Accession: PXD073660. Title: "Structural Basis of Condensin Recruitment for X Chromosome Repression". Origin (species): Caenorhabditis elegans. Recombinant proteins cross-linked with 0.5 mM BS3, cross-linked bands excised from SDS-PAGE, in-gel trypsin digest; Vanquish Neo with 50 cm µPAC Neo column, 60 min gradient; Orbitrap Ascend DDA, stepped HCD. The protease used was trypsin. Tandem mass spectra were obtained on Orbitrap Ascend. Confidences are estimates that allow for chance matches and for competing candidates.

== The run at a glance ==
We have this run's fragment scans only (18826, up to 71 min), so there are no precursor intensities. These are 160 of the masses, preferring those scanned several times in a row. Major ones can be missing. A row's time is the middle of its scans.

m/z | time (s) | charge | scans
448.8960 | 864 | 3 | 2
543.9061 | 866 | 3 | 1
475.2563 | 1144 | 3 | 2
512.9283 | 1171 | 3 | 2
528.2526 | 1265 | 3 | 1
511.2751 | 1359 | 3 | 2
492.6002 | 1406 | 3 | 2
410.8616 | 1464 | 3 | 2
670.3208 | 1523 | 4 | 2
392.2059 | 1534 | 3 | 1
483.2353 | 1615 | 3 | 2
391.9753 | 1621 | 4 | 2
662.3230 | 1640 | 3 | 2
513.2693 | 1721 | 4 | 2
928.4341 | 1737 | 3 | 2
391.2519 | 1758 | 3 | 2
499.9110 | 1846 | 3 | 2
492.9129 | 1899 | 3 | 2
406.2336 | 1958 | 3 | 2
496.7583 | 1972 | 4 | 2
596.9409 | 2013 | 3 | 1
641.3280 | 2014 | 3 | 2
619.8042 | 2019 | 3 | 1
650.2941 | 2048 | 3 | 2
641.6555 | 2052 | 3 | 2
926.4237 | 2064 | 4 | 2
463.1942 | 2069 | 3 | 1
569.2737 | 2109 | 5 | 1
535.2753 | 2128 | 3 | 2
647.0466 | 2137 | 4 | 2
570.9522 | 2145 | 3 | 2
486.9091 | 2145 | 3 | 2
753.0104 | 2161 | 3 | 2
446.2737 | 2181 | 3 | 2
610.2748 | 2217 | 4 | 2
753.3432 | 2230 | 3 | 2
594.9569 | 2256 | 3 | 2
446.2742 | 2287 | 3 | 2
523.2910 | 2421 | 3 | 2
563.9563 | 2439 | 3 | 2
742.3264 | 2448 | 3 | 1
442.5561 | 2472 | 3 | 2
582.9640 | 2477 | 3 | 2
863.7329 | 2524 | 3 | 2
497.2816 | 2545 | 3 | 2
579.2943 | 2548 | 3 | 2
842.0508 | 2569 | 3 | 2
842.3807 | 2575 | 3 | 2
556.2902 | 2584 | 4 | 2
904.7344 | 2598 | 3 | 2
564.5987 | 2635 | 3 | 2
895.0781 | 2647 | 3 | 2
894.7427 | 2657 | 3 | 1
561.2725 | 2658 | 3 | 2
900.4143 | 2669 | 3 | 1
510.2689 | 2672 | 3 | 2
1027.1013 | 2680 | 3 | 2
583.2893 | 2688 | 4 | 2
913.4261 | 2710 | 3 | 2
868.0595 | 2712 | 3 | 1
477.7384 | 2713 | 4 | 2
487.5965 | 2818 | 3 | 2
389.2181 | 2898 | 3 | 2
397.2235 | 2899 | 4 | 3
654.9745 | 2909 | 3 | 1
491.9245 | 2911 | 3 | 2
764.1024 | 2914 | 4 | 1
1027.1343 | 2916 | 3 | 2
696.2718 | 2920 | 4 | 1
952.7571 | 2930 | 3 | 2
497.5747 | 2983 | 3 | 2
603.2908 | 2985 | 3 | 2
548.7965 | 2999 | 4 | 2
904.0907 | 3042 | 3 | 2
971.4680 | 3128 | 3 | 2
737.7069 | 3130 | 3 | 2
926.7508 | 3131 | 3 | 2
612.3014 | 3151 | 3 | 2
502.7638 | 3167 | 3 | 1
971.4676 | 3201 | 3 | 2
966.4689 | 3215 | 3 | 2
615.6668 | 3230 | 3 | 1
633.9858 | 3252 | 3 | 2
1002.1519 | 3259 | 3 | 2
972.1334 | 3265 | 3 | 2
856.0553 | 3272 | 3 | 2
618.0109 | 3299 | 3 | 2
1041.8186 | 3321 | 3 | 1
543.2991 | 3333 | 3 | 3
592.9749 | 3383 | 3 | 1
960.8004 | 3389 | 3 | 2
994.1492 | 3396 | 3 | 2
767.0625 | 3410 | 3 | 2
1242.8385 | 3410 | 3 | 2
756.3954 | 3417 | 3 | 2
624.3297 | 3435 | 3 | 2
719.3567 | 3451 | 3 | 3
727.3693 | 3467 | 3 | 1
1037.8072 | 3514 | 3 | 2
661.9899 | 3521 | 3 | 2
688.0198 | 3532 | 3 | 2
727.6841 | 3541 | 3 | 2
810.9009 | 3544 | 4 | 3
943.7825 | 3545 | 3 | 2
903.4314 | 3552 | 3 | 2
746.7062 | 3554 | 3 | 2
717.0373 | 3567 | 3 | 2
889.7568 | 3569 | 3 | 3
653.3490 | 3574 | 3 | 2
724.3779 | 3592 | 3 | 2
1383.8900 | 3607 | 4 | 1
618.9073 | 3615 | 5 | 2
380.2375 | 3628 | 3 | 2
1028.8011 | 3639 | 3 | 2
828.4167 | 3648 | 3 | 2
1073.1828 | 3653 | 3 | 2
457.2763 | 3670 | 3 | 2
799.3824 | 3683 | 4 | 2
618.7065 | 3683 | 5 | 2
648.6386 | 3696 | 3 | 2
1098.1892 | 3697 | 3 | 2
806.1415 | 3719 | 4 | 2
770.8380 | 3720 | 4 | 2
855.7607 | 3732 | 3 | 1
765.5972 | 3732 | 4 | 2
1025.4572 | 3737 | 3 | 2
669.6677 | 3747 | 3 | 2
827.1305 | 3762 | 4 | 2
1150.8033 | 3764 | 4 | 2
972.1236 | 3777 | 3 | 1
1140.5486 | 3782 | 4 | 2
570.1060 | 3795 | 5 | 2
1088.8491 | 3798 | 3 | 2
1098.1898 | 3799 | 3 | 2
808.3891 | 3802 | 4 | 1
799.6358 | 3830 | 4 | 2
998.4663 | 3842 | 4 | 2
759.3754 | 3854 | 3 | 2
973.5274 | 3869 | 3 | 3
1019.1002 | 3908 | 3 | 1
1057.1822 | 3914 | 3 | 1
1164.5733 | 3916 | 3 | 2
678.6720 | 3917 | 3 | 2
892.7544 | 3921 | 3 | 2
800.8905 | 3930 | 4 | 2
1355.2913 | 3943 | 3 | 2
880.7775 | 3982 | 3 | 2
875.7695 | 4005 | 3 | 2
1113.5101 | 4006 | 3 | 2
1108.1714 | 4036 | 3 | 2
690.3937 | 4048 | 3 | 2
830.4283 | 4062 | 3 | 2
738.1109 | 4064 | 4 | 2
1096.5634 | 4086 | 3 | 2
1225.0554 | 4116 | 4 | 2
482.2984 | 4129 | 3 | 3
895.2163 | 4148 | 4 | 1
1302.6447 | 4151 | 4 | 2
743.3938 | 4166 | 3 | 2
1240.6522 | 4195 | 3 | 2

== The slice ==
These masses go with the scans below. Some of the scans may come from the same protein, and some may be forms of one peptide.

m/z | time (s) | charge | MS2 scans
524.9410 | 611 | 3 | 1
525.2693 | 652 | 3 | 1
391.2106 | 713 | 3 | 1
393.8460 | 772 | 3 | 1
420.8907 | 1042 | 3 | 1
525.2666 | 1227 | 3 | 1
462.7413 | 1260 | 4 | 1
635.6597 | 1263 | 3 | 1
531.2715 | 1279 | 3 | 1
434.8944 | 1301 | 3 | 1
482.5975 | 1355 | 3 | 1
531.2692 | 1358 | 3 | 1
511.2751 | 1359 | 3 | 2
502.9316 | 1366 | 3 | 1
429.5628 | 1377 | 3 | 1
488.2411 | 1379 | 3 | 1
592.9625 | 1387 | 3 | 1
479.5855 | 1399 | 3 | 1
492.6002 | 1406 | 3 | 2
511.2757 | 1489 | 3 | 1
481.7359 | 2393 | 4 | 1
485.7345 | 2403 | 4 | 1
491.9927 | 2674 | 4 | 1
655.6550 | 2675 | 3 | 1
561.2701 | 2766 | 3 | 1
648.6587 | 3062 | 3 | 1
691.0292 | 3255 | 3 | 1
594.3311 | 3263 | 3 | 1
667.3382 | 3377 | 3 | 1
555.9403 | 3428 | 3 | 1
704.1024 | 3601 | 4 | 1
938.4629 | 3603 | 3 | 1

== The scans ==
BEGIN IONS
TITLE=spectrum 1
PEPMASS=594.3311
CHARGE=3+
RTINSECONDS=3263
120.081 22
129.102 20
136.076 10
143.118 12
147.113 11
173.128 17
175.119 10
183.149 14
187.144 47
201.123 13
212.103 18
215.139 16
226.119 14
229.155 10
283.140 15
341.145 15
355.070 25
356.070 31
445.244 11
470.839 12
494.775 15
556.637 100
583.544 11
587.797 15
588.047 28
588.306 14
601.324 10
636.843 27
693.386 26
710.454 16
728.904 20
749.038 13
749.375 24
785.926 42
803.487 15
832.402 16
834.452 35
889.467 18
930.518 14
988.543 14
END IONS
Annotated peaks: 556.64 y15^3 | 785.93 y14^2 | 834.45 y15^2 | 636.84 y11^2 | 693.39 y12^2 | 728.90 y13^2 | 129.10 y1-18 | 832.40 y7 | 283.14 internal-PNA | 183.15 a2 | 147.11 y1 | 601.32 y10^2
Peptide matches:
  LPNAIAALK(+57.02)DAELEQK, 35%
  something else, 65%

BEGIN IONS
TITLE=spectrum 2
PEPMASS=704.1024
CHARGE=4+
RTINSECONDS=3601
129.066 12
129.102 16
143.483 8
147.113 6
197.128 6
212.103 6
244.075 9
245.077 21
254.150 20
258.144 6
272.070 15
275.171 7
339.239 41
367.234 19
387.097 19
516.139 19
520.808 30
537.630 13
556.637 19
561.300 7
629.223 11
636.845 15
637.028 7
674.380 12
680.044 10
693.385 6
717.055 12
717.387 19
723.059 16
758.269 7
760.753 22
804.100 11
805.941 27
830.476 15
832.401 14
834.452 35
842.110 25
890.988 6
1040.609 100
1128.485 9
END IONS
Annotated peaks: 339.24 internal-KLP | 834.45 y15^2 | 842.11 y22^3 | 760.75 y20^3 | 245.08 internal-DE | 516.14 b4-18 | 556.64 y15^3 | 387.10 b3-18 | 129.10 y1-18 | 723.06 y19^3 | 636.85 y11^2 | 272.07 b2-18 | 832.40 y7 | 629.22 b5-18 | 680.04 y18^3 | 1128.49 b9-18 | 637.03 y17^3 | 275.17 y2 | 758.27 b6-18 | 258.14 y2-17 | 212.10 internal-PN | 147.11 y1 | 693.39 y12^2 | 890.99 y16^2
Peptide matches:
  EC(+57.02)DELEEKLPNAIAALK(+57.02)DAELEQK, 70%
  something else, 30%

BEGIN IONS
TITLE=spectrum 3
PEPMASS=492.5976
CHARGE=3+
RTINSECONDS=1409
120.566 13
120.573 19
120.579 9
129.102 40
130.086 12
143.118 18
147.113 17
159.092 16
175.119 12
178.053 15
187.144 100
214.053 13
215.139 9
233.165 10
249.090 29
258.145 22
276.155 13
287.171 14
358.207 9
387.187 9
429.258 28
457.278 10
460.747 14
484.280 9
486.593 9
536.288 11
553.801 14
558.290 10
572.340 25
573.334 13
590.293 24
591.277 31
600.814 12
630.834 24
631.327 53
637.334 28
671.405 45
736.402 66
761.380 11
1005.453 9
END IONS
Annotated peaks: 187.14 a2 | 631.33 y10^2 | 129.10 y1-18 | 591.28 y4 | 258.15 y2-18 | 147.11 y1 | 159.09 immonium W | 276.16 y2 | 130.09 y1-17 | 600.81 b10^2 | 536.29 b9^2 | 761.38 y6 | 1005.45 y8 | 358.21 b6^2 | 215.14 b2 | 387.19 y3-18 | 486.59 parent-18^3
Peptide matches:
  TIKKDEGIWEQ(+0.98)K, 99%

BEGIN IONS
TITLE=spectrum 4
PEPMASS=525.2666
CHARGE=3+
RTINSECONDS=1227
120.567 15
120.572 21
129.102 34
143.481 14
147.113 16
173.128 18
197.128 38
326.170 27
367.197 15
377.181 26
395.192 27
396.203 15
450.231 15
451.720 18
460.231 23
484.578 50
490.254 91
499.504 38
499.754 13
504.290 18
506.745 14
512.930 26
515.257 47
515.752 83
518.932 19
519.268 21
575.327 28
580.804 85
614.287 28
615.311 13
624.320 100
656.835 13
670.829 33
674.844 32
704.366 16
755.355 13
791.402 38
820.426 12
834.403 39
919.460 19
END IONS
Annotated peaks: -
Peptide matches: unassigned

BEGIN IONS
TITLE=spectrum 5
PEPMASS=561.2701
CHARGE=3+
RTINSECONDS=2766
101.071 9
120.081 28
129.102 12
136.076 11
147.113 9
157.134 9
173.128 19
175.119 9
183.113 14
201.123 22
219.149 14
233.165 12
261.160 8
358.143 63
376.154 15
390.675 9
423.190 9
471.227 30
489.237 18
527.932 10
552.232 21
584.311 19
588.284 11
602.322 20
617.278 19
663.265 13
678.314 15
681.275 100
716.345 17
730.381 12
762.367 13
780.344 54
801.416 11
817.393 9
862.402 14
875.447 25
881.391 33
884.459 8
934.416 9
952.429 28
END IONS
Annotated peaks: 681.28 y5 | 358.14 b3-18 | 780.34 y6 | 881.39 y7 | 471.23 b4-18 | 952.43 y8 | 201.12 a2 | 552.23 y4 | 602.32 b5 | 617.28 y5-64 | 584.31 b5-18 | 489.24 b4 | 716.35 y6-64 | 376.15 b3 | 663.27 y5-18 | 129.10 y1-18 | 730.38 b6 | 801.42 b7 | 588.28 y10-18^2 | 147.11 y1 | 101.07 immonium Q | 817.39 y7-64 | 934.42 y8-18 | 390.68 y6^2 | 423.19 y3 | 884.46 b8-18
Peptide matches:
  EVM(+15.99)LLQATVEEM(+15.99)EK, 99%

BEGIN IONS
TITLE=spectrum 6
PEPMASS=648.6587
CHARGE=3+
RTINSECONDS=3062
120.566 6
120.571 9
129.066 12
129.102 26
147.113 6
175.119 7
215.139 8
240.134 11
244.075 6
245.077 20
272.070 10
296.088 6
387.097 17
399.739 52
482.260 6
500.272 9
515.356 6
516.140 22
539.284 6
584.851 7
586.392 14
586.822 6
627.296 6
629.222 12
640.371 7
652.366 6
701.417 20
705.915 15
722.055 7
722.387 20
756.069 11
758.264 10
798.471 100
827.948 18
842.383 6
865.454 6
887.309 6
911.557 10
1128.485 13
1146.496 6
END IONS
Annotated peaks: 798.47 y8 | 399.74 y8^2 | 129.10 y1-18 | 516.14 b4-18 | 701.42 y7 | 245.08 internal-DE | 827.95 y15^2 | 387.10 b3-18 | 705.92 y13^2 | 586.39 y6 | 1128.49 b9-18 | 629.22 b5-18 | 272.07 b2-18 | 911.56 y9 | 758.26 b6-18 | 500.27 internal-LEEK | 584.85 y11^2 | 640.37 y12-18^2 | 539.28 internal-PN(+0.98)AIAA | 147.11 y1 | 1146.50 b9 | 887.31 b7-18 | 515.36 y5
Peptide matches:
  EC(+57.02)DELEEKLPN(+0.98)AIAALK, 99%

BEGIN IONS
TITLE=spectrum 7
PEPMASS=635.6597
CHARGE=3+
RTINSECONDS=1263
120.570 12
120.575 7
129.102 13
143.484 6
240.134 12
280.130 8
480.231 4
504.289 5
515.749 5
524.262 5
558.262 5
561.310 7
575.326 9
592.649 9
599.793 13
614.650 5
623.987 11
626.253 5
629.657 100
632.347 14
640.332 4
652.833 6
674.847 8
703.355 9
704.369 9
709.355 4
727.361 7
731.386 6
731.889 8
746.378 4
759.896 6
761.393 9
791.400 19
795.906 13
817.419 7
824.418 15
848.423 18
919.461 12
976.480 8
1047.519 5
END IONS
Annotated peaks: 629.66 parent-18^3 | 791.40 y7 | 824.42 y14^2 | 129.10 y1-18 | 120.57 b2-18^2 | 919.46 y8 | 240.13 b2-18 | 592.65 y15^3 | 704.37 y6 | 575.33 y5 | 674.85 y12^2 | 731.89 y13^2 iso1 | 727.36 b6-18 | 731.39 y13^2 | 504.29 y4 | 524.26 y9^2 | 1047.52 y9 | 515.75 y9-17^2 | 640.33 b5-18
Peptide matches:
  EKE(+57.02)LTSLQQSEASNRK, 40%
  (+57.02)-EKELTSLQQSEASNRK, 10%
  EK(+57.02)ELTSLQQSEASNRK, 10%
  something else, 40%
The peaks do not settle the modification site.

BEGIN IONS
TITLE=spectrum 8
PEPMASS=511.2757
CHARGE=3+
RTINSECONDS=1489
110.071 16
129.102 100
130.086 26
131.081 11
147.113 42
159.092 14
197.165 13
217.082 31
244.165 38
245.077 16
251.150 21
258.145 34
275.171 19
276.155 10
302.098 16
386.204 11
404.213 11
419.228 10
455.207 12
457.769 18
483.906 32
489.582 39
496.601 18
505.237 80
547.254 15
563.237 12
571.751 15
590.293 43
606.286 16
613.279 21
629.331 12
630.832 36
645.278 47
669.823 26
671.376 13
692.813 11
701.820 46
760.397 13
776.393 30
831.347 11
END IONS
Annotated peaks: 129.10 y1-18 | 590.29 y4 | 147.11 y1 | 244.17 a2 | 630.83 y10^2 | 258.15 y2-17 | 130.09 y1-17 | 275.17 y2 | 302.10 internal-DEG | 159.09 immonium W | 760.40 y6 | 629.33 b10^2 | 131.08 a1 | 404.21 y3 | 386.20 y3-18
Peptide matches:
  (+57.02)-TIKKDEGIWEQK, 30%
  TIK(+57.02)KDEGIWEQK, 10%
  TIKK(+57.02)DEGIWEQK, 10%
  something else, 50%
The peaks do not settle the modification site.

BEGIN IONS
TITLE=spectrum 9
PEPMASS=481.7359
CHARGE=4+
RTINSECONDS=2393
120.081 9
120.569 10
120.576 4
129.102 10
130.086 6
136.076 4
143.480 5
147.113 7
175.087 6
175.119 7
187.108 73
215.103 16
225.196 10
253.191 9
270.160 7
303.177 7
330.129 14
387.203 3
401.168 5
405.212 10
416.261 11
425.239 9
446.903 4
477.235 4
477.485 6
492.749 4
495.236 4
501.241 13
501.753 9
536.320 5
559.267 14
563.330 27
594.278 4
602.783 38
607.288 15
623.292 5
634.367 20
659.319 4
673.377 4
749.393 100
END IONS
Annotated peaks: 602.78 y10^2 | 607.29 b4 | 559.27 y9^2 | 330.13 internal-EEA | 129.10 y1-18 | 405.21 b3 | 501.75 y8^2 | 120.08 immonium F | 147.11 y1 | 130.09 y1-17 | 477.49 parent-18^4 iso1 | 536.32 y4 | 659.32 y11^2 | 673.38 y5 | 477.24 parent-18^4 | 492.75 y8-18^2 | 387.20 b3-18
Peptide matches:
  KFEW(+15.99)LSDEEAHFNKK, 90%

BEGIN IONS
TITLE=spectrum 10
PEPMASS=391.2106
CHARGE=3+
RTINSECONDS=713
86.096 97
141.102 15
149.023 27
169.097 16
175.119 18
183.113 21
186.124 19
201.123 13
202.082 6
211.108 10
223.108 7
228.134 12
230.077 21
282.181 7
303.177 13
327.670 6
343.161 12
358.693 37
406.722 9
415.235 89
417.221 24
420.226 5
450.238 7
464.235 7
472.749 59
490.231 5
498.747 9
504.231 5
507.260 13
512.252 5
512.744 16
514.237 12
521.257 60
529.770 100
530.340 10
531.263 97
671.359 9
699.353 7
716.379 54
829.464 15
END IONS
Annotated peaks: 529.77 y8^2 | 86.10 immonium L/I | 531.26 y4 | 415.24 y6^2 | 521.26 y8-17^2 | 472.75 y7^2 | 716.38 y5 | 358.69 y5^2 | 417.22 y3 | 230.08 internal-ND | 175.12 y1 | 829.46 y6 | 303.18 y2 | 514.24 y4-17 | 343.16 b3 | 228.13 b2 | 211.11 b2-17 | 406.72 y6-17^2 | 464.24 y7-17^2 | 699.35 y5-17 | 202.08 internal-ND-28
Peptide matches:
  LNDLK(+57.02)NNQR, 90%

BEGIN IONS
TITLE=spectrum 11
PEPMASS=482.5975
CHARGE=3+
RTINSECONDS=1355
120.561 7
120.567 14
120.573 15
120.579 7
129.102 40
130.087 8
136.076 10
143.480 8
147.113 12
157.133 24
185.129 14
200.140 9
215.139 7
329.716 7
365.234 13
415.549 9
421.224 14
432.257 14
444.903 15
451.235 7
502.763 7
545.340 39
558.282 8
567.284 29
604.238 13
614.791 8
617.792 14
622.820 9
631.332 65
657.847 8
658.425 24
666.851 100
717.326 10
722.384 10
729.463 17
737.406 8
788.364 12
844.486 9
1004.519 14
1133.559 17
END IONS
Annotated peaks: 666.85 y11^2 | 631.33 y10^2 | 129.10 y1-18 | 545.34 y4 | 567.28 y9^2 | 658.43 y5 | 157.13 a2 | 1133.56 y9 | 729.46 y6 | 444.90 y11^3 | 1004.52 y8 | 421.22 y10^3 | 432.26 y3 | 185.13 b2 | 365.23 y6^2 | 147.11 y1 | 788.36 b7 | 717.33 b6 | 622.82 y10-17^2 | 844.49 y7 | 200.14 internal-AK | 657.85 y11-18^2 | 558.28 y9-18^2 | 130.09 y1-17 | 502.76 y8^2 | 329.72 y5^2
Peptide matches:
  IAKEC(+57.02)DALIREK, 99%

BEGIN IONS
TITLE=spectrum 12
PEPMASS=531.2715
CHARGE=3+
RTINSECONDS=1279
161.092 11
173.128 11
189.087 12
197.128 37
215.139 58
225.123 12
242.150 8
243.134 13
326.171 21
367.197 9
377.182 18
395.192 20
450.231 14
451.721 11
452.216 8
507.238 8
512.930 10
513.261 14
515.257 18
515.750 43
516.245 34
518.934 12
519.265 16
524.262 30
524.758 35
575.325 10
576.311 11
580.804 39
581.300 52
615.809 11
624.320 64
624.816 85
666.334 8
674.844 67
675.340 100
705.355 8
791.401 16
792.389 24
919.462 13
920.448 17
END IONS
Annotated peaks: 675.34 y12^2 | 624.82 y11^2 | 215.14 a2 | 581.30 y10^2 | 515.75 y9-18^2 | 524.76 y9^2 | 516.25 y9-17^2 | 792.39 y7 | 326.17 b3-18 | 920.45 y8 | 243.13 b2 | 189.09 internal-TS | 225.12 b2-18 | 615.81 y11-18^2 | 161.09 internal-TS-28 | 576.31 y5 | 451.72 y8-18^2 | 452.22 y8-17^2 | 666.33 y12-18^2 | 705.36 y6 | 242.15 internal-LQ
Peptide matches:
  ELTSLQQSEASN(+0.98)RK, 90%

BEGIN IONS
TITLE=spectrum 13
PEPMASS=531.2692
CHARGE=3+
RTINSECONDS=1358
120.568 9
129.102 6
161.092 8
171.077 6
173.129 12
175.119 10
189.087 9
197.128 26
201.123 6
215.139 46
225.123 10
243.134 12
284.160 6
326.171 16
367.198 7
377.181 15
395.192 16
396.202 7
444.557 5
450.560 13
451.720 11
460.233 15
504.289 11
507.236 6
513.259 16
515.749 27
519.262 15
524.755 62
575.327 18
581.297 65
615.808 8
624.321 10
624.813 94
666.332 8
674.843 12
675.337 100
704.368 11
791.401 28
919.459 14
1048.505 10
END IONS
The same precursor as scan 12. A modification may sit on another residue here, which would move the fragments between the two sites. The peaks in common include that scan's b2, y9^2, y10^2, y11^2 and y12^2.
Annotated peaks: 675.34 y12^2 | 624.81 y11^2 | 581.30 y10^2 | 524.76 y9^2 | 215.14 a2 | 791.40 y7 | 515.75 y9-18^2 | 575.33 y5 | 326.17 b3-18 | 460.23 y8^2 | 919.46 y8 | 450.56 y12^3 | 173.13 internal-SL-28 | 243.13 b2 | 704.37 y6 | 451.72 y8-17^2 | 504.29 y4 | 1048.51 y9 | 225.12 b2-18 | 189.09 internal-TS | 161.09 internal-TS-28 | 666.33 y12-18^2 | 615.81 y11-18^2 | 396.20 y7^2 | 171.08 internal-TS-18 | 201.12 internal-SL | 129.10 y1-18
Peptide matches:
  ELTSLQ(+0.98)QSEASNRK, 99%

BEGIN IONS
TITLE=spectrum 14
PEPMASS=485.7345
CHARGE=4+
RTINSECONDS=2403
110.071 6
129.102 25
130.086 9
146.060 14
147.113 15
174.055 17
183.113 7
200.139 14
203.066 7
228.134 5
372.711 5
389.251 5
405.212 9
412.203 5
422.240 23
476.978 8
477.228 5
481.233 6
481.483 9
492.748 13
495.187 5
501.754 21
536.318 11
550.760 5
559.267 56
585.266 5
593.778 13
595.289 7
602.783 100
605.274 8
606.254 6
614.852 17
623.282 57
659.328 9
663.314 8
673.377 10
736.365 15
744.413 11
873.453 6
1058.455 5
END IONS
Relative to scan 9, this peptide measures about 15.99 Da heavier. The peaks in common include scan 9's b3, y1, y4, y5, y8^2, y9^2, y10^2 and y11^2. Moved by the same mass: scan 9's b4 to 623.28.
Annotated peaks: 602.78 y10^2 | 623.28 b4 | 559.27 y9^2 | 129.10 y1-18 | 501.75 y8^2 | 147.11 y1 | 736.37 b5 | 593.78 y10-18^2 | 492.75 y8-18^2 | 744.41 y6 | 536.32 y4 | 673.38 y5 | 481.48 parent-17^4 | 130.09 y1-17 | 405.21 b3 | 659.33 y11^2 | 605.27 b4-18 | 595.29 a4 | 203.07 internal-SD | 110.07 immonium H | 606.25 b4-17 | 873.45 y7 | 481.23 parent-18^4 | 495.19 internal-FEW(+31.99) | 412.20 b6^2 | 372.71 y6^2 | 389.25 y3
Peptide matches:
  KFEW(+31.99)LSDEEAHFNKK, 90%

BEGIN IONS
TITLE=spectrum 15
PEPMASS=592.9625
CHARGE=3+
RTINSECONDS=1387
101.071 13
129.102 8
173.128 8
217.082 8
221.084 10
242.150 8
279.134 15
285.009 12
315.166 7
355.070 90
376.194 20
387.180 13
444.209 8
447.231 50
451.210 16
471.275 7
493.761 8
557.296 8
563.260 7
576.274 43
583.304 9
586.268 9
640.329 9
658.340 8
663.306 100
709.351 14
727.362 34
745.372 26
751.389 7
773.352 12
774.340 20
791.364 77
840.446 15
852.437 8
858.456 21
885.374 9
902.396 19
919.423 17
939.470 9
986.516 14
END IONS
Annotated peaks: 663.31 y6 | 791.36 y7 | 447.23 y4 | 576.27 y5 | 727.36 b6-18 | 745.37 b6 | 858.46 b7 | 376.19 y3 | 774.34 y7-17 | 902.40 y8-17 | 919.42 y8 | 451.21 y8-18^2 | 840.45 b7-18 | 986.52 b8 | 387.18 y7-18^2 | 101.07 immonium Q | 773.35 y7-18 | 640.33 b5-18 | 658.34 b5 | 217.08 internal-SE | 493.76 b8^2 | 444.21 b3 | 557.30 b4 | 242.15 internal-LQ | 315.17 b2
Peptide matches:
  EK(+57.02)ELTSLQQSEASNR, 40%
  E(+57.02)KELTSLQQSEASNR, 15%
  (+57.02)-EKELTSLQQSEASNR, 15%
  something else, 30%
The peaks do not settle the modification site.

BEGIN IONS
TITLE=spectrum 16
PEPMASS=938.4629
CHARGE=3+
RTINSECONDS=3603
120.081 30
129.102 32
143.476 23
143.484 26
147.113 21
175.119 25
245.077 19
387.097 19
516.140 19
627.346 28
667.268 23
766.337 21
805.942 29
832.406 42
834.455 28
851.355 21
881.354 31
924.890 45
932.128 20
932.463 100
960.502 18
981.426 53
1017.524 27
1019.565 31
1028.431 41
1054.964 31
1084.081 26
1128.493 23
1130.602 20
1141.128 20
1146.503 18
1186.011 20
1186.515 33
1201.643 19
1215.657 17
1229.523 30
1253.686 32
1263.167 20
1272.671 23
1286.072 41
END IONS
Annotated peaks: 932.46 parent-18^3 | 832.41 y7 | 129.10 y1-18 | 1019.57 y18^2 | 834.46 y15^2 | 1017.52 y8 | 1084.08 y19^2 | 1128.49 b9-18 | 1272.67 y11 | 147.11 y1 | 1130.60 y9 | 387.10 b3-18 | 1201.64 y10 | 516.14 b4-18 | 1146.50 b9
Peptide matches:
  EC(+57.02)DELEEKLPNAIAALK(+57.02)DAELEQK, 35%
  something else, 65%

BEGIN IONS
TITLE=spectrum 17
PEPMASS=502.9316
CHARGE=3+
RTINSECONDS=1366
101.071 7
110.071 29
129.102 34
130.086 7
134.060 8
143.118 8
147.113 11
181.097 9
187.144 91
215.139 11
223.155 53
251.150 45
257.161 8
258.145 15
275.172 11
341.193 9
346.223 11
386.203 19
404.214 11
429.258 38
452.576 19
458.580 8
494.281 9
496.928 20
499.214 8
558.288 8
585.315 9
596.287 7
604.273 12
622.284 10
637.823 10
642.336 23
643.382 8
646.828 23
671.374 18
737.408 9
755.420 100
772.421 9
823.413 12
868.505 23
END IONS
Compared with scan 3, the neutral mass is about 31.00 Da heavier. Shared peaks include that scan's b2 and y1. Shifted by that mass, divided by the ion's charge: scan 3's y4 to 622.28, y10^2 to 646.83.
Annotated peaks: 187.14 a2 | 129.10 y1-18 | 646.83 y10^2 | 496.93 parent-18^3 | 386.20 y3-18 | 258.15 y2-17 | 604.27 y4-18 | 404.21 y3 | 215.14 b2 | 275.17 y2 | 147.11 y1 | 637.82 y10-18^2 | 622.28 y4 | 772.42 b7 | 257.16 y2-18 | 130.09 y1-17 | 101.07 immonium Q
Peptide matches:
  TIKKDEGIW(+31.99)EQK, 90%

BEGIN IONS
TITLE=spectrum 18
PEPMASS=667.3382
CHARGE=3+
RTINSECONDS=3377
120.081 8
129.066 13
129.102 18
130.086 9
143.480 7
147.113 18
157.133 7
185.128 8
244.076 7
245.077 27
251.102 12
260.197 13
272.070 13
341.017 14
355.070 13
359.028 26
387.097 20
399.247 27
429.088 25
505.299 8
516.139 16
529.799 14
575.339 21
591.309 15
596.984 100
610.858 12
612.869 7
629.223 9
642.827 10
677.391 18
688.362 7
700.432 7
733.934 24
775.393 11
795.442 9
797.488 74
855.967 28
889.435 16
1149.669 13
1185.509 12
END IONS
Against scan 6, the neutral mass is about 56.04 Da heavier. Recurring here: that scan's y1. Moved by the same mass, divided by the ion's charge: scan 6's y11^2 to 612.87, y13^2 to 733.93, y15^2 to 855.97.
Annotated peaks: 797.49 y8 | 855.97 y15^2 | 399.25 y8^2 | 245.08 internal-DE | 733.93 y13^2 | 387.10 b3-18 | 677.39 y12^2 | 147.11 y1 | 129.10 y1-18 | 516.14 b4-18 | 260.20 y2 | 272.07 b2-18 | 1185.51 b9-18 | 130.09 y1-17 | 629.22 b5-18 | 185.13 internal-AI | 612.87 y11^2 | 700.43 y7 | 157.13 internal-AI-28
Peptide matches:
  EC(+57.02)DELEEK(+57.02)LPNAIAALK, 50%
  EC(+57.02)DELEE(+57.02)KLPNAIAALK, 20%
  something else, 30%
The peaks do not settle the modification site.

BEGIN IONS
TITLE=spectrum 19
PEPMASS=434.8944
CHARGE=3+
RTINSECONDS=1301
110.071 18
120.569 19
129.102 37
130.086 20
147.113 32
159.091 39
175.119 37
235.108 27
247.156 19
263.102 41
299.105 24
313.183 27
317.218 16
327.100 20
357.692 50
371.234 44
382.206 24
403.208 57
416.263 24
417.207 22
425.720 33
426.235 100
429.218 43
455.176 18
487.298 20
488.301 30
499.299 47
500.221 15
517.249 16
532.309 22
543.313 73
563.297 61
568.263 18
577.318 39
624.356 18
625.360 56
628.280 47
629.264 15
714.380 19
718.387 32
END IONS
Annotated peaks: 429.22 parent-17^3 | 159.09 immonium W | 129.10 y1-18 | 147.11 y1 | 718.39 y5 | 532.31 y4 | 130.09 y1-17 | 455.18 b4-17 | 568.26 b5-17
Peptide matches:
  K(+42.01)DEGIWEQKK, 25%
  (+42.01)-KDEGIWEQKK, 5%
  something else, 70%
The peaks do not settle the modification site.

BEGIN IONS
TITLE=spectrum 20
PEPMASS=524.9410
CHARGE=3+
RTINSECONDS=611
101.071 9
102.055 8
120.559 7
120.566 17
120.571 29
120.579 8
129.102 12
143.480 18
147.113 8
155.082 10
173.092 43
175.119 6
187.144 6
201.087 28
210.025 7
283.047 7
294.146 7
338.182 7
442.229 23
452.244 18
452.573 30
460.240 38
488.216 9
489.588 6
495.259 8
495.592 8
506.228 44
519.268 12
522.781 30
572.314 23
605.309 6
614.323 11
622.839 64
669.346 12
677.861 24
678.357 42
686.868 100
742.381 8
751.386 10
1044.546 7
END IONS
Annotated peaks: 686.87 y12^2 | 622.84 y11^2 | 173.09 a2 | 678.36 y12-17^2 | 522.78 y9^2 | 201.09 b2 | 677.86 y12-18^2 | 572.31 y10^2 | 129.10 y1-18 | 519.27 parent-17^3 | 614.32 y11-17^2 | 751.39 y13^2 | 101.07 immonium Q | 742.38 y13-18^2 | 102.06 immonium E | 147.11 y1 | 1044.55 y9
Peptide matches:
  AEQTVAQNKNRGEK, 90%

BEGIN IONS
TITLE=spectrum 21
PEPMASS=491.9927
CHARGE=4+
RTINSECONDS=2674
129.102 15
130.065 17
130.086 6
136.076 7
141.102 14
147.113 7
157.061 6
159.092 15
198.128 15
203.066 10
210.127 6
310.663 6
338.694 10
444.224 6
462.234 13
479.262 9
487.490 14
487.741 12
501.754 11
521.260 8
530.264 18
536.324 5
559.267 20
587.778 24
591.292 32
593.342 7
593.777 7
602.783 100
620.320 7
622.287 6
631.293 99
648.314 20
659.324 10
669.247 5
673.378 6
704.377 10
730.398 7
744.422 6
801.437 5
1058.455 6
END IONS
Annotated peaks: -
Peptide matches: no reliable match

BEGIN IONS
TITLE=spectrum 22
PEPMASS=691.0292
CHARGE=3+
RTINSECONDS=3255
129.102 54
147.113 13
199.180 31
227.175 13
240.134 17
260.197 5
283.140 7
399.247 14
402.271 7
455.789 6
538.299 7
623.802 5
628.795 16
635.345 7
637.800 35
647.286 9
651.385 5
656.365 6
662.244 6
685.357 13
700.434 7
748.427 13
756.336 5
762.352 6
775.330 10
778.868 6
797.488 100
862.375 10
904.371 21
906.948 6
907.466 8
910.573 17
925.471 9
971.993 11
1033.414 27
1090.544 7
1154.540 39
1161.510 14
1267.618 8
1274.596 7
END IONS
Annotated peaks: 797.49 y8 | 129.10 y1-18 | 637.80 b10^2 | 1033.41 b8 | 904.37 b7 | 910.57 y9 | 240.13 b2-18 | 628.80 b10-18^2 | 1161.51 b9 | 399.25 y8^2 | 685.36 parent-17^3 | 147.11 y1 | 971.99 y17^2 | 775.33 b6 | 907.47 y16^2 | 1274.60 b10 | 402.27 y4 | 283.14 internal-PNA | 700.43 y7 | 538.30 internal-PNAIAA | 455.79 y9^2 | 662.24 b5 | 778.87 b13^2 | 260.20 y2
Peptide matches:
  KEC(+57.02)DELEEKLPNAIAALK, 99%

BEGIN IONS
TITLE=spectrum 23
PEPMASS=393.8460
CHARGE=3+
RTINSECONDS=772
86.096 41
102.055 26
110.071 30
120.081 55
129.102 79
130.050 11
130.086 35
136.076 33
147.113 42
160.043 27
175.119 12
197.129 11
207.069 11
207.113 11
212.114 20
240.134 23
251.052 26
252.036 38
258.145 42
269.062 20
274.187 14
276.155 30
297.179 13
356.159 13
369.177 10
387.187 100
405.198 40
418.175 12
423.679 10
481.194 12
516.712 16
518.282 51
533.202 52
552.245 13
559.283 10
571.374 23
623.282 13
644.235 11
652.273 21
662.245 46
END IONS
Annotated peaks: 387.19 y3-18 | 129.10 y1-18 | 533.20 b4 | 518.28 y4 | 662.25 b5 | 258.15 b2 | 147.11 y1 | 86.10 immonium L/I | 405.20 y3 | 130.09 y1-17 | 276.16 y2 | 102.06 immonium E | 240.13 b2-18 | 418.18 b3 | 644.24 b5-18
Peptide matches:
  KEC(+57.02)DELEEK, 99%

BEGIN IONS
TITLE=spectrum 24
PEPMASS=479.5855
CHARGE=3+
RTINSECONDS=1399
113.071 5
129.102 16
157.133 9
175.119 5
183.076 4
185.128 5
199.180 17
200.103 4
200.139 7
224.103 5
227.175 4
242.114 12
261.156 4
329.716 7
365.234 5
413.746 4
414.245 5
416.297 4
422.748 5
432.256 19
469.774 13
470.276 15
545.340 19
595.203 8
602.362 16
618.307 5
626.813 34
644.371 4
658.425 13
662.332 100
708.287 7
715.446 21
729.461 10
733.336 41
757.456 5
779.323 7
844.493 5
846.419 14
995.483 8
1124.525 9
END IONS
Compared with scan 11, this peptide measures about 9.04 Da lighter. Shared peaks include scan 11's b2, y3, y4, y5, y5^2, y6, y6^2 and y7. Moved by the same mass, divided by the ion's charge: that scan's b6 to 708.29, b7 to 779.32, y8 to 995.48, y9 to 1124.53, y10^2 to 626.81.
Annotated peaks: 662.33 y11^2 | 626.81 y10^2 | 545.34 y4 | 432.26 y3 | 199.18 internal-LI-28 | 129.10 y1-18 | 658.43 y5 | 729.46 y6 | 1124.53 y9 | 157.13 a2 | 995.48 y8 | 708.29 b6 | 329.72 y5^2 | 200.14 internal-AK | 779.32 b7 | 185.13 b2 | 618.31 y10-17^2 | 365.23 y6^2 | 422.75 y7^2 | 844.49 y7 | 414.25 y3-18 | 413.75 y7-18^2 | 227.18 internal-LI
Peptide matches:
  IAKEC(+47.98)DALIREK, 90%

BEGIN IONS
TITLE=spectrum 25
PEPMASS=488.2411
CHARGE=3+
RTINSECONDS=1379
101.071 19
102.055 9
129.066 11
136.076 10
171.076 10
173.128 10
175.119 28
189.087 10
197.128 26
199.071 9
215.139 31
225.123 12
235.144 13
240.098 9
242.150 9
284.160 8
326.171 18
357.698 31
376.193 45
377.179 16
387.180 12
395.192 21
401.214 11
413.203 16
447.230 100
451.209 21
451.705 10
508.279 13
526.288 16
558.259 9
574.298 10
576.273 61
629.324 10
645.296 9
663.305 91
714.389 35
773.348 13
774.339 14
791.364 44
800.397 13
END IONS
Against scan 12, this peptide measures about 129.09 Da lighter. Moved by the same mass: scan 12's y5 to 447.23 (y4 here), y6 to 576.27 (y5 here), y7 to 663.31 (y6 here), y8 to 791.36 (y7 here).
Annotated peaks: 447.23 y4 | 663.31 y6 | 576.27 y5 | 376.19 y3 | 791.36 y7 | 215.14 a2 | 175.12 y1 | 451.21 y8-18^2 | 101.07 immonium Q | 326.17 b3-18 | 413.20 b4-18 | 526.29 b5-18 | 774.34 y7-17 | 773.35 y7-18 | 225.12 b2-18 | 387.18 y7-18^2 | 189.09 internal-TS | 451.71 y8-17^2 | 171.08 internal-TS-18 | 558.26 y5-18 | 242.15 internal-LQ | 645.30 y6-18 | 102.06 a1
Peptide matches:
  ELTSLQQSEASNR, 99%

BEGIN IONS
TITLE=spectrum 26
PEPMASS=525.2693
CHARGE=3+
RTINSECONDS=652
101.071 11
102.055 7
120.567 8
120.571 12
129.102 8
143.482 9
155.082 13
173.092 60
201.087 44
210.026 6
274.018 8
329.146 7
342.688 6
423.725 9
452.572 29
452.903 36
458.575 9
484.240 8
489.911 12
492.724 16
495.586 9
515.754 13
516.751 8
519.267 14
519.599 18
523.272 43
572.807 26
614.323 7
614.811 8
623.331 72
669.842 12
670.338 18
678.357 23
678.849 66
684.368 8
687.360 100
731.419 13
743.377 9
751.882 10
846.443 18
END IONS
Against scan 20, this peptide measures about 0.98 Da heavier. Shared peaks include scan 20's b2. Shifted by that mass, divided by the ion's charge: that scan's y9^2 to 523.27, y10^2 to 572.81, y11^2 to 623.33, y12^2 to 687.36, y13^2 to 751.88.
Annotated peaks: 687.36 y12^2 | 623.33 y11^2 | 678.85 y12-17^2 | 173.09 a2 | 201.09 b2 | 523.27 y9^2 | 572.81 y10^2 | 678.36 y12-18^2 | 846.44 y7 | 519.60 parent-18^3 iso1 | 519.27 parent-18^3 | 731.42 y6 | 101.07 immonium Q | 751.88 y13^2 | 458.58 y12^3 | 423.73 y7^2 | 129.10 y1-18 | 329.15 b3 | 614.32 y11-18^2 | 102.06 immonium E
Peptide matches:
  AEQTVAQN(+0.98)KNRGEK, 95%

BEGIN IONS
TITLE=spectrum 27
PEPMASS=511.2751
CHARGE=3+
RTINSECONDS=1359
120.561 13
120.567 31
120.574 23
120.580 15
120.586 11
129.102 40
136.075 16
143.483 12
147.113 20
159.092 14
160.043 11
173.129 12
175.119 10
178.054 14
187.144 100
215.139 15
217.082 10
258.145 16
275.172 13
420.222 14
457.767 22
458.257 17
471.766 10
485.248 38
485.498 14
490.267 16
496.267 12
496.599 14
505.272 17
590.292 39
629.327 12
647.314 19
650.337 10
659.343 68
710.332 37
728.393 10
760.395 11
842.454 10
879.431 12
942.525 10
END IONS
Annotated peaks: 187.14 a2 | 659.34 y10^2 | 129.10 y1-18 | 590.29 y4 | 147.11 y1 | 505.27 parent-18^3 | 258.15 y2-17 | 215.14 b2 | 159.09 immonium W | 275.17 y2 | 629.33 b10^2 | 760.40 y6 | 650.34 y10-18^2 | 471.77 b8^2 | 942.53 b8
Peptide matches:
  TIK(+57.02)KDEGIWEQK, 15%
  TIKK(+57.02)DEGIWEQK, 15%
  TIKKDE(+57.02)GIWEQK, 5%
  TIKKD(+57.02)EGIWEQK, 5%
  something else, 60%
The peaks do not settle the modification site.

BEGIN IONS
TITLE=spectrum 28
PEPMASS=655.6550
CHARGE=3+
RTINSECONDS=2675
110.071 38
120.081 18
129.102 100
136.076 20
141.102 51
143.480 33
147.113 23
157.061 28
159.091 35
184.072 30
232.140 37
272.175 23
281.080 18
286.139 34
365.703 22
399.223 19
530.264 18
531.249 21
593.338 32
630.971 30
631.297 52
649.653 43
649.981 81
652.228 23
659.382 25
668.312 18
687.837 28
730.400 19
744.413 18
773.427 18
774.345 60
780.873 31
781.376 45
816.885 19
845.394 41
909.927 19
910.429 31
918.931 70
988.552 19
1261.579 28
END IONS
Annotated peaks: 129.10 y1-18 | 649.98 parent-17^3 | 918.93 y14^2 | 631.30 y10^2 | 781.38 y12^2 iso1 | 649.65 parent-18^3 | 845.39 y13^2 | 110.07 immonium H | 159.09 immonium W | 593.34 y4 | 780.87 y12^2 | 910.43 b14^2 iso1 | 1261.58 y10 | 687.84 y11^2 | 147.11 y1 | 365.70 y5^2 | 909.93 b14^2 | 730.40 y5 | 530.26 y8^2 | 120.08 immonium F
Peptide matches:
  KFEWLSDEEAHFNK(+57.02)K, 70%
  something else, 30%

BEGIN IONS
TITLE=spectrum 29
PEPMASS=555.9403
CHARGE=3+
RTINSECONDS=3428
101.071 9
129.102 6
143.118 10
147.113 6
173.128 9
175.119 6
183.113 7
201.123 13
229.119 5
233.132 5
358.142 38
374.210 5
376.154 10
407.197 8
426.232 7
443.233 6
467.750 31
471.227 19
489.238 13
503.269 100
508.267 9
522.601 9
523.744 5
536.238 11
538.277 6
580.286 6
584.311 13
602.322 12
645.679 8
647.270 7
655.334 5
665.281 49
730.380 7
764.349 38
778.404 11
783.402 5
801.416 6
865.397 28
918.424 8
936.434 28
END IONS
Relative to scan 5, the neutral mass is about 15.99 Da lighter. The peaks in common include that scan's b3, b4, b5, b6, b7 and y1. Shifted by that mass: scan 5's y3 to 407.20, y4 to 536.24, y5 to 665.28, y6 to 764.35, y7 to 865.40.
Annotated peaks: 665.28 y5 | 358.14 b3-18 | 764.35 y6 | 865.40 y7 | 936.43 y8 | 471.23 b4-18 | 584.31 b5-18 | 489.24 b4 | 201.12 a2 | 602.32 b5 | 536.24 y4 | 376.15 b3 | 101.07 immonium Q | 918.42 y8-18 | 407.20 y3 | 647.27 y5-18 | 730.38 b6 | 147.11 y1 | 801.42 b7 | 129.10 y1-18 | 580.29 y10-18^2 | 229.12 b2 | 523.74 y9-18^2 | 783.40 b7-18 | 374.21 internal-M(+15.99)LL
Peptide matches:
  EVM(+15.99)LLQATVEEMEK, 99%

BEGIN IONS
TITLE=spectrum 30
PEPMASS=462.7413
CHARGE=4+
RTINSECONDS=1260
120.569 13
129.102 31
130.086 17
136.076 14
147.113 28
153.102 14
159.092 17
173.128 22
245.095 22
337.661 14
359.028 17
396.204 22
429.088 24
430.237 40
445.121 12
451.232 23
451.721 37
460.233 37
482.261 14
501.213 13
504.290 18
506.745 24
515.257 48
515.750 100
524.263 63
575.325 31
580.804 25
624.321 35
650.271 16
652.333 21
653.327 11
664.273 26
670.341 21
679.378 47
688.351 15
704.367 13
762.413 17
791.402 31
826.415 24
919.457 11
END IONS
Compared with scan 13, this peptide measures about 256.15 Da heavier. Shared peaks include that scan's y4, y5, y6, y7, y7^2, y8 and y8^2.
Annotated peaks: 515.75 y9-17^2 | 524.26 y9^2 | 515.26 y9-18^2 | 451.72 y8-17^2 | 460.23 y8^2 | 624.32 y11^2 | 575.33 y5 | 129.10 y1-18 | 791.40 y7 | 147.11 y1 | 580.80 y10^2 | 451.23 y8-18^2 | 396.20 y7^2 | 670.34 b6-18 | 504.29 y4 | 130.09 y1-17 | 688.35 b6 | 482.26 b4-18 | 120.57 b2-18^2 | 704.37 y6 | 919.46 y8
Peptide matches:
  EKELTSLQQSEASNRK, 99%

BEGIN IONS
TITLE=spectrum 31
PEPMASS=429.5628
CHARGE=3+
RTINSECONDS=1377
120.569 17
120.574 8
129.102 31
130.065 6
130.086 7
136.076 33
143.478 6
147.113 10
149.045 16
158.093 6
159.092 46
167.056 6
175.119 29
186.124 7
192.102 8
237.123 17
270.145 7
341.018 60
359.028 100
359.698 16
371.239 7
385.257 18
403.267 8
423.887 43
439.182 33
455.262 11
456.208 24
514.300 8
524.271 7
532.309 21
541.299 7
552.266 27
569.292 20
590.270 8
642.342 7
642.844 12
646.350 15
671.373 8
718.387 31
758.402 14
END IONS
Annotated peaks: 159.09 immonium W | 423.89 parent-17^3 | 439.18 b4-17 | 718.39 y5 | 129.10 y1-18 | 552.27 b5-17 | 456.21 b4 | 532.31 y4 | 569.29 b5 | 385.26 y3-18 | 359.70 y5^2 | 147.11 y1 | 514.30 y4-18 | 403.27 y3 | 130.09 y1-17 | 270.15 b2 | 541.30 a5
Peptide matches:
  (+26.02)-KDEGIWEQKK, 70%
  something else, 30%

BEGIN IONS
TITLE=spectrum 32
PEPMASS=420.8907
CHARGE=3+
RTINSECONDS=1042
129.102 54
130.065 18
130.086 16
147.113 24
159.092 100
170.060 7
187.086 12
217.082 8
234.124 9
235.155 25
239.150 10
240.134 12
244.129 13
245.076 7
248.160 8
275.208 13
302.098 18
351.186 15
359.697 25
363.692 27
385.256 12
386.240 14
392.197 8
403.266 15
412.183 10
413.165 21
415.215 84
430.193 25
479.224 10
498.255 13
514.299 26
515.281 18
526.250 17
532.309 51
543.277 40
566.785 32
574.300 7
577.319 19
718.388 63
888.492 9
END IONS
Annotated peaks: 159.09 immonium W | 415.22 parent-17^3 | 718.39 y5 | 129.10 y1-18 | 532.31 y4 | 543.28 b5 | 566.79 y9^2 | 514.30 y4-18 | 359.70 y5^2 | 430.19 b4 | 147.11 y1 | 413.17 b4-17 | 302.10 internal-DEG | 515.28 y4-17 | 526.25 b5-17 | 130.09 y1-17 | 403.27 y3 | 351.19 y5-17^2 | 386.24 y3-17 | 244.13 b2 | 275.21 y2 | 187.09 b3^2 | 385.26 y3-18 | 412.18 b4-18 | 888.49 y7 | 217.08 internal-DE-28 | 245.08 internal-DE
Peptide matches:
  KDEGIWEQKK, 99%

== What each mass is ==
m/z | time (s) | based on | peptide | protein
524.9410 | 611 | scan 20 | AEQTVAQNKNRGEK | mix-1
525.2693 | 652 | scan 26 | AEQTVAQN(+0.98)KNRGEK | mix-1
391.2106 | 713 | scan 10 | LNDLK(+57.02)NNQR | mix-1
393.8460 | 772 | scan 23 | KEC(+57.02)DELEEK | mix-1
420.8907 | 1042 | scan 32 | KDEGIWEQKK | mix-1
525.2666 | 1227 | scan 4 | unknown | -
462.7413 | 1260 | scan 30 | EKELTSLQQSEASNRK | mix-1
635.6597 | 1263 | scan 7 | EKE(+57.02)LTSLQQSEASNRK (only a guess) | mix-1, if the peptide is right
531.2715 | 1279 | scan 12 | ELTSLQQSEASN(+0.98)RK | mix-1
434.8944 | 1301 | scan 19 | K(+42.01)DEGIWEQKK (only a guess) | mix-1, if the peptide is right
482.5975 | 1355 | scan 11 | IAKEC(+57.02)DALIREK | mix-1
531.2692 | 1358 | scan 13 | ELTSLQ(+0.98)QSEASNRK | mix-1
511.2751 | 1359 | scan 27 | TIK(+57.02)KDEGIWEQK (only a guess) | mix-1, if the peptide is right
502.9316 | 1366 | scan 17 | TIKKDEGIW(+31.99)EQK | mix-1
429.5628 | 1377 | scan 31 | (+26.02)-KDEGIWEQKK (uncertain) | mix-1, if the peptide is right
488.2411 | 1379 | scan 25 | ELTSLQQSEASNR | mix-1
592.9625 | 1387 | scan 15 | EK(+57.02)ELTSLQQSEASNR (only a guess) | mix-1, if the peptide is right
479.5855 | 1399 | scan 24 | IAKEC(+47.98)DALIREK | mix-1
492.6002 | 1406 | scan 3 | TIKKDEGIWEQ(+0.98)K | mix-1
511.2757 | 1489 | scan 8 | (+57.02)-TIKKDEGIWEQK (only a guess) | mix-1, if the peptide is right
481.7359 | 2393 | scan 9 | KFEW(+15.99)LSDEEAHFNKK | mix-1
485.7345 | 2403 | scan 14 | KFEW(+31.99)LSDEEAHFNKK | mix-1
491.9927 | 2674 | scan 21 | unknown | -
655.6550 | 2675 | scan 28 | KFEWLSDEEAHFNK(+57.02)K (uncertain) | mix-1, if the peptide is right
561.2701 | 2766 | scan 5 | EVM(+15.99)LLQATVEEM(+15.99)EK | mix-1
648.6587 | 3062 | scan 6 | EC(+57.02)DELEEKLPN(+0.98)AIAALK | mix-1
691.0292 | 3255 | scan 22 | KEC(+57.02)DELEEKLPNAIAALK | mix-1
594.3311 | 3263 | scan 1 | LPNAIAALK(+57.02)DAELEQK (only a guess) | mix-1, if the peptide is right
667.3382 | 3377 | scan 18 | EC(+57.02)DELEEK(+57.02)LPNAIAALK (uncertain) | mix-1, if the peptide is right
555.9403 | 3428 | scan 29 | EVM(+15.99)LLQATVEEMEK | mix-1
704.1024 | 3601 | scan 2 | EC(+57.02)DELEEKLPNAIAALK(+57.02)DAELEQK (uncertain) | mix-1, if the peptide is right
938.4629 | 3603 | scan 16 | EC(+57.02)DELEEKLPNAIAALK(+57.02)DAELEQK (only a guess) | mix-1, if the peptide is right

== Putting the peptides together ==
- Scans 3, 5, 6, 9, 10, 11, 12, 13, 14, 17, 20, 22, 23, 24, 25, 26, 29, 30 and 32: 13 peptides of Mitotic chromosome and X-chromosome-associated protein mix-1 (mix-1, Q09591). These scans cover residues 816-829, 833-877, 890-898, 907-918, 929-944 and 952-966 of its 1244 residues. Scans 1, 2, 7, 8, 15, 16, 18, 19, 27, 28 and 31 may belong here too.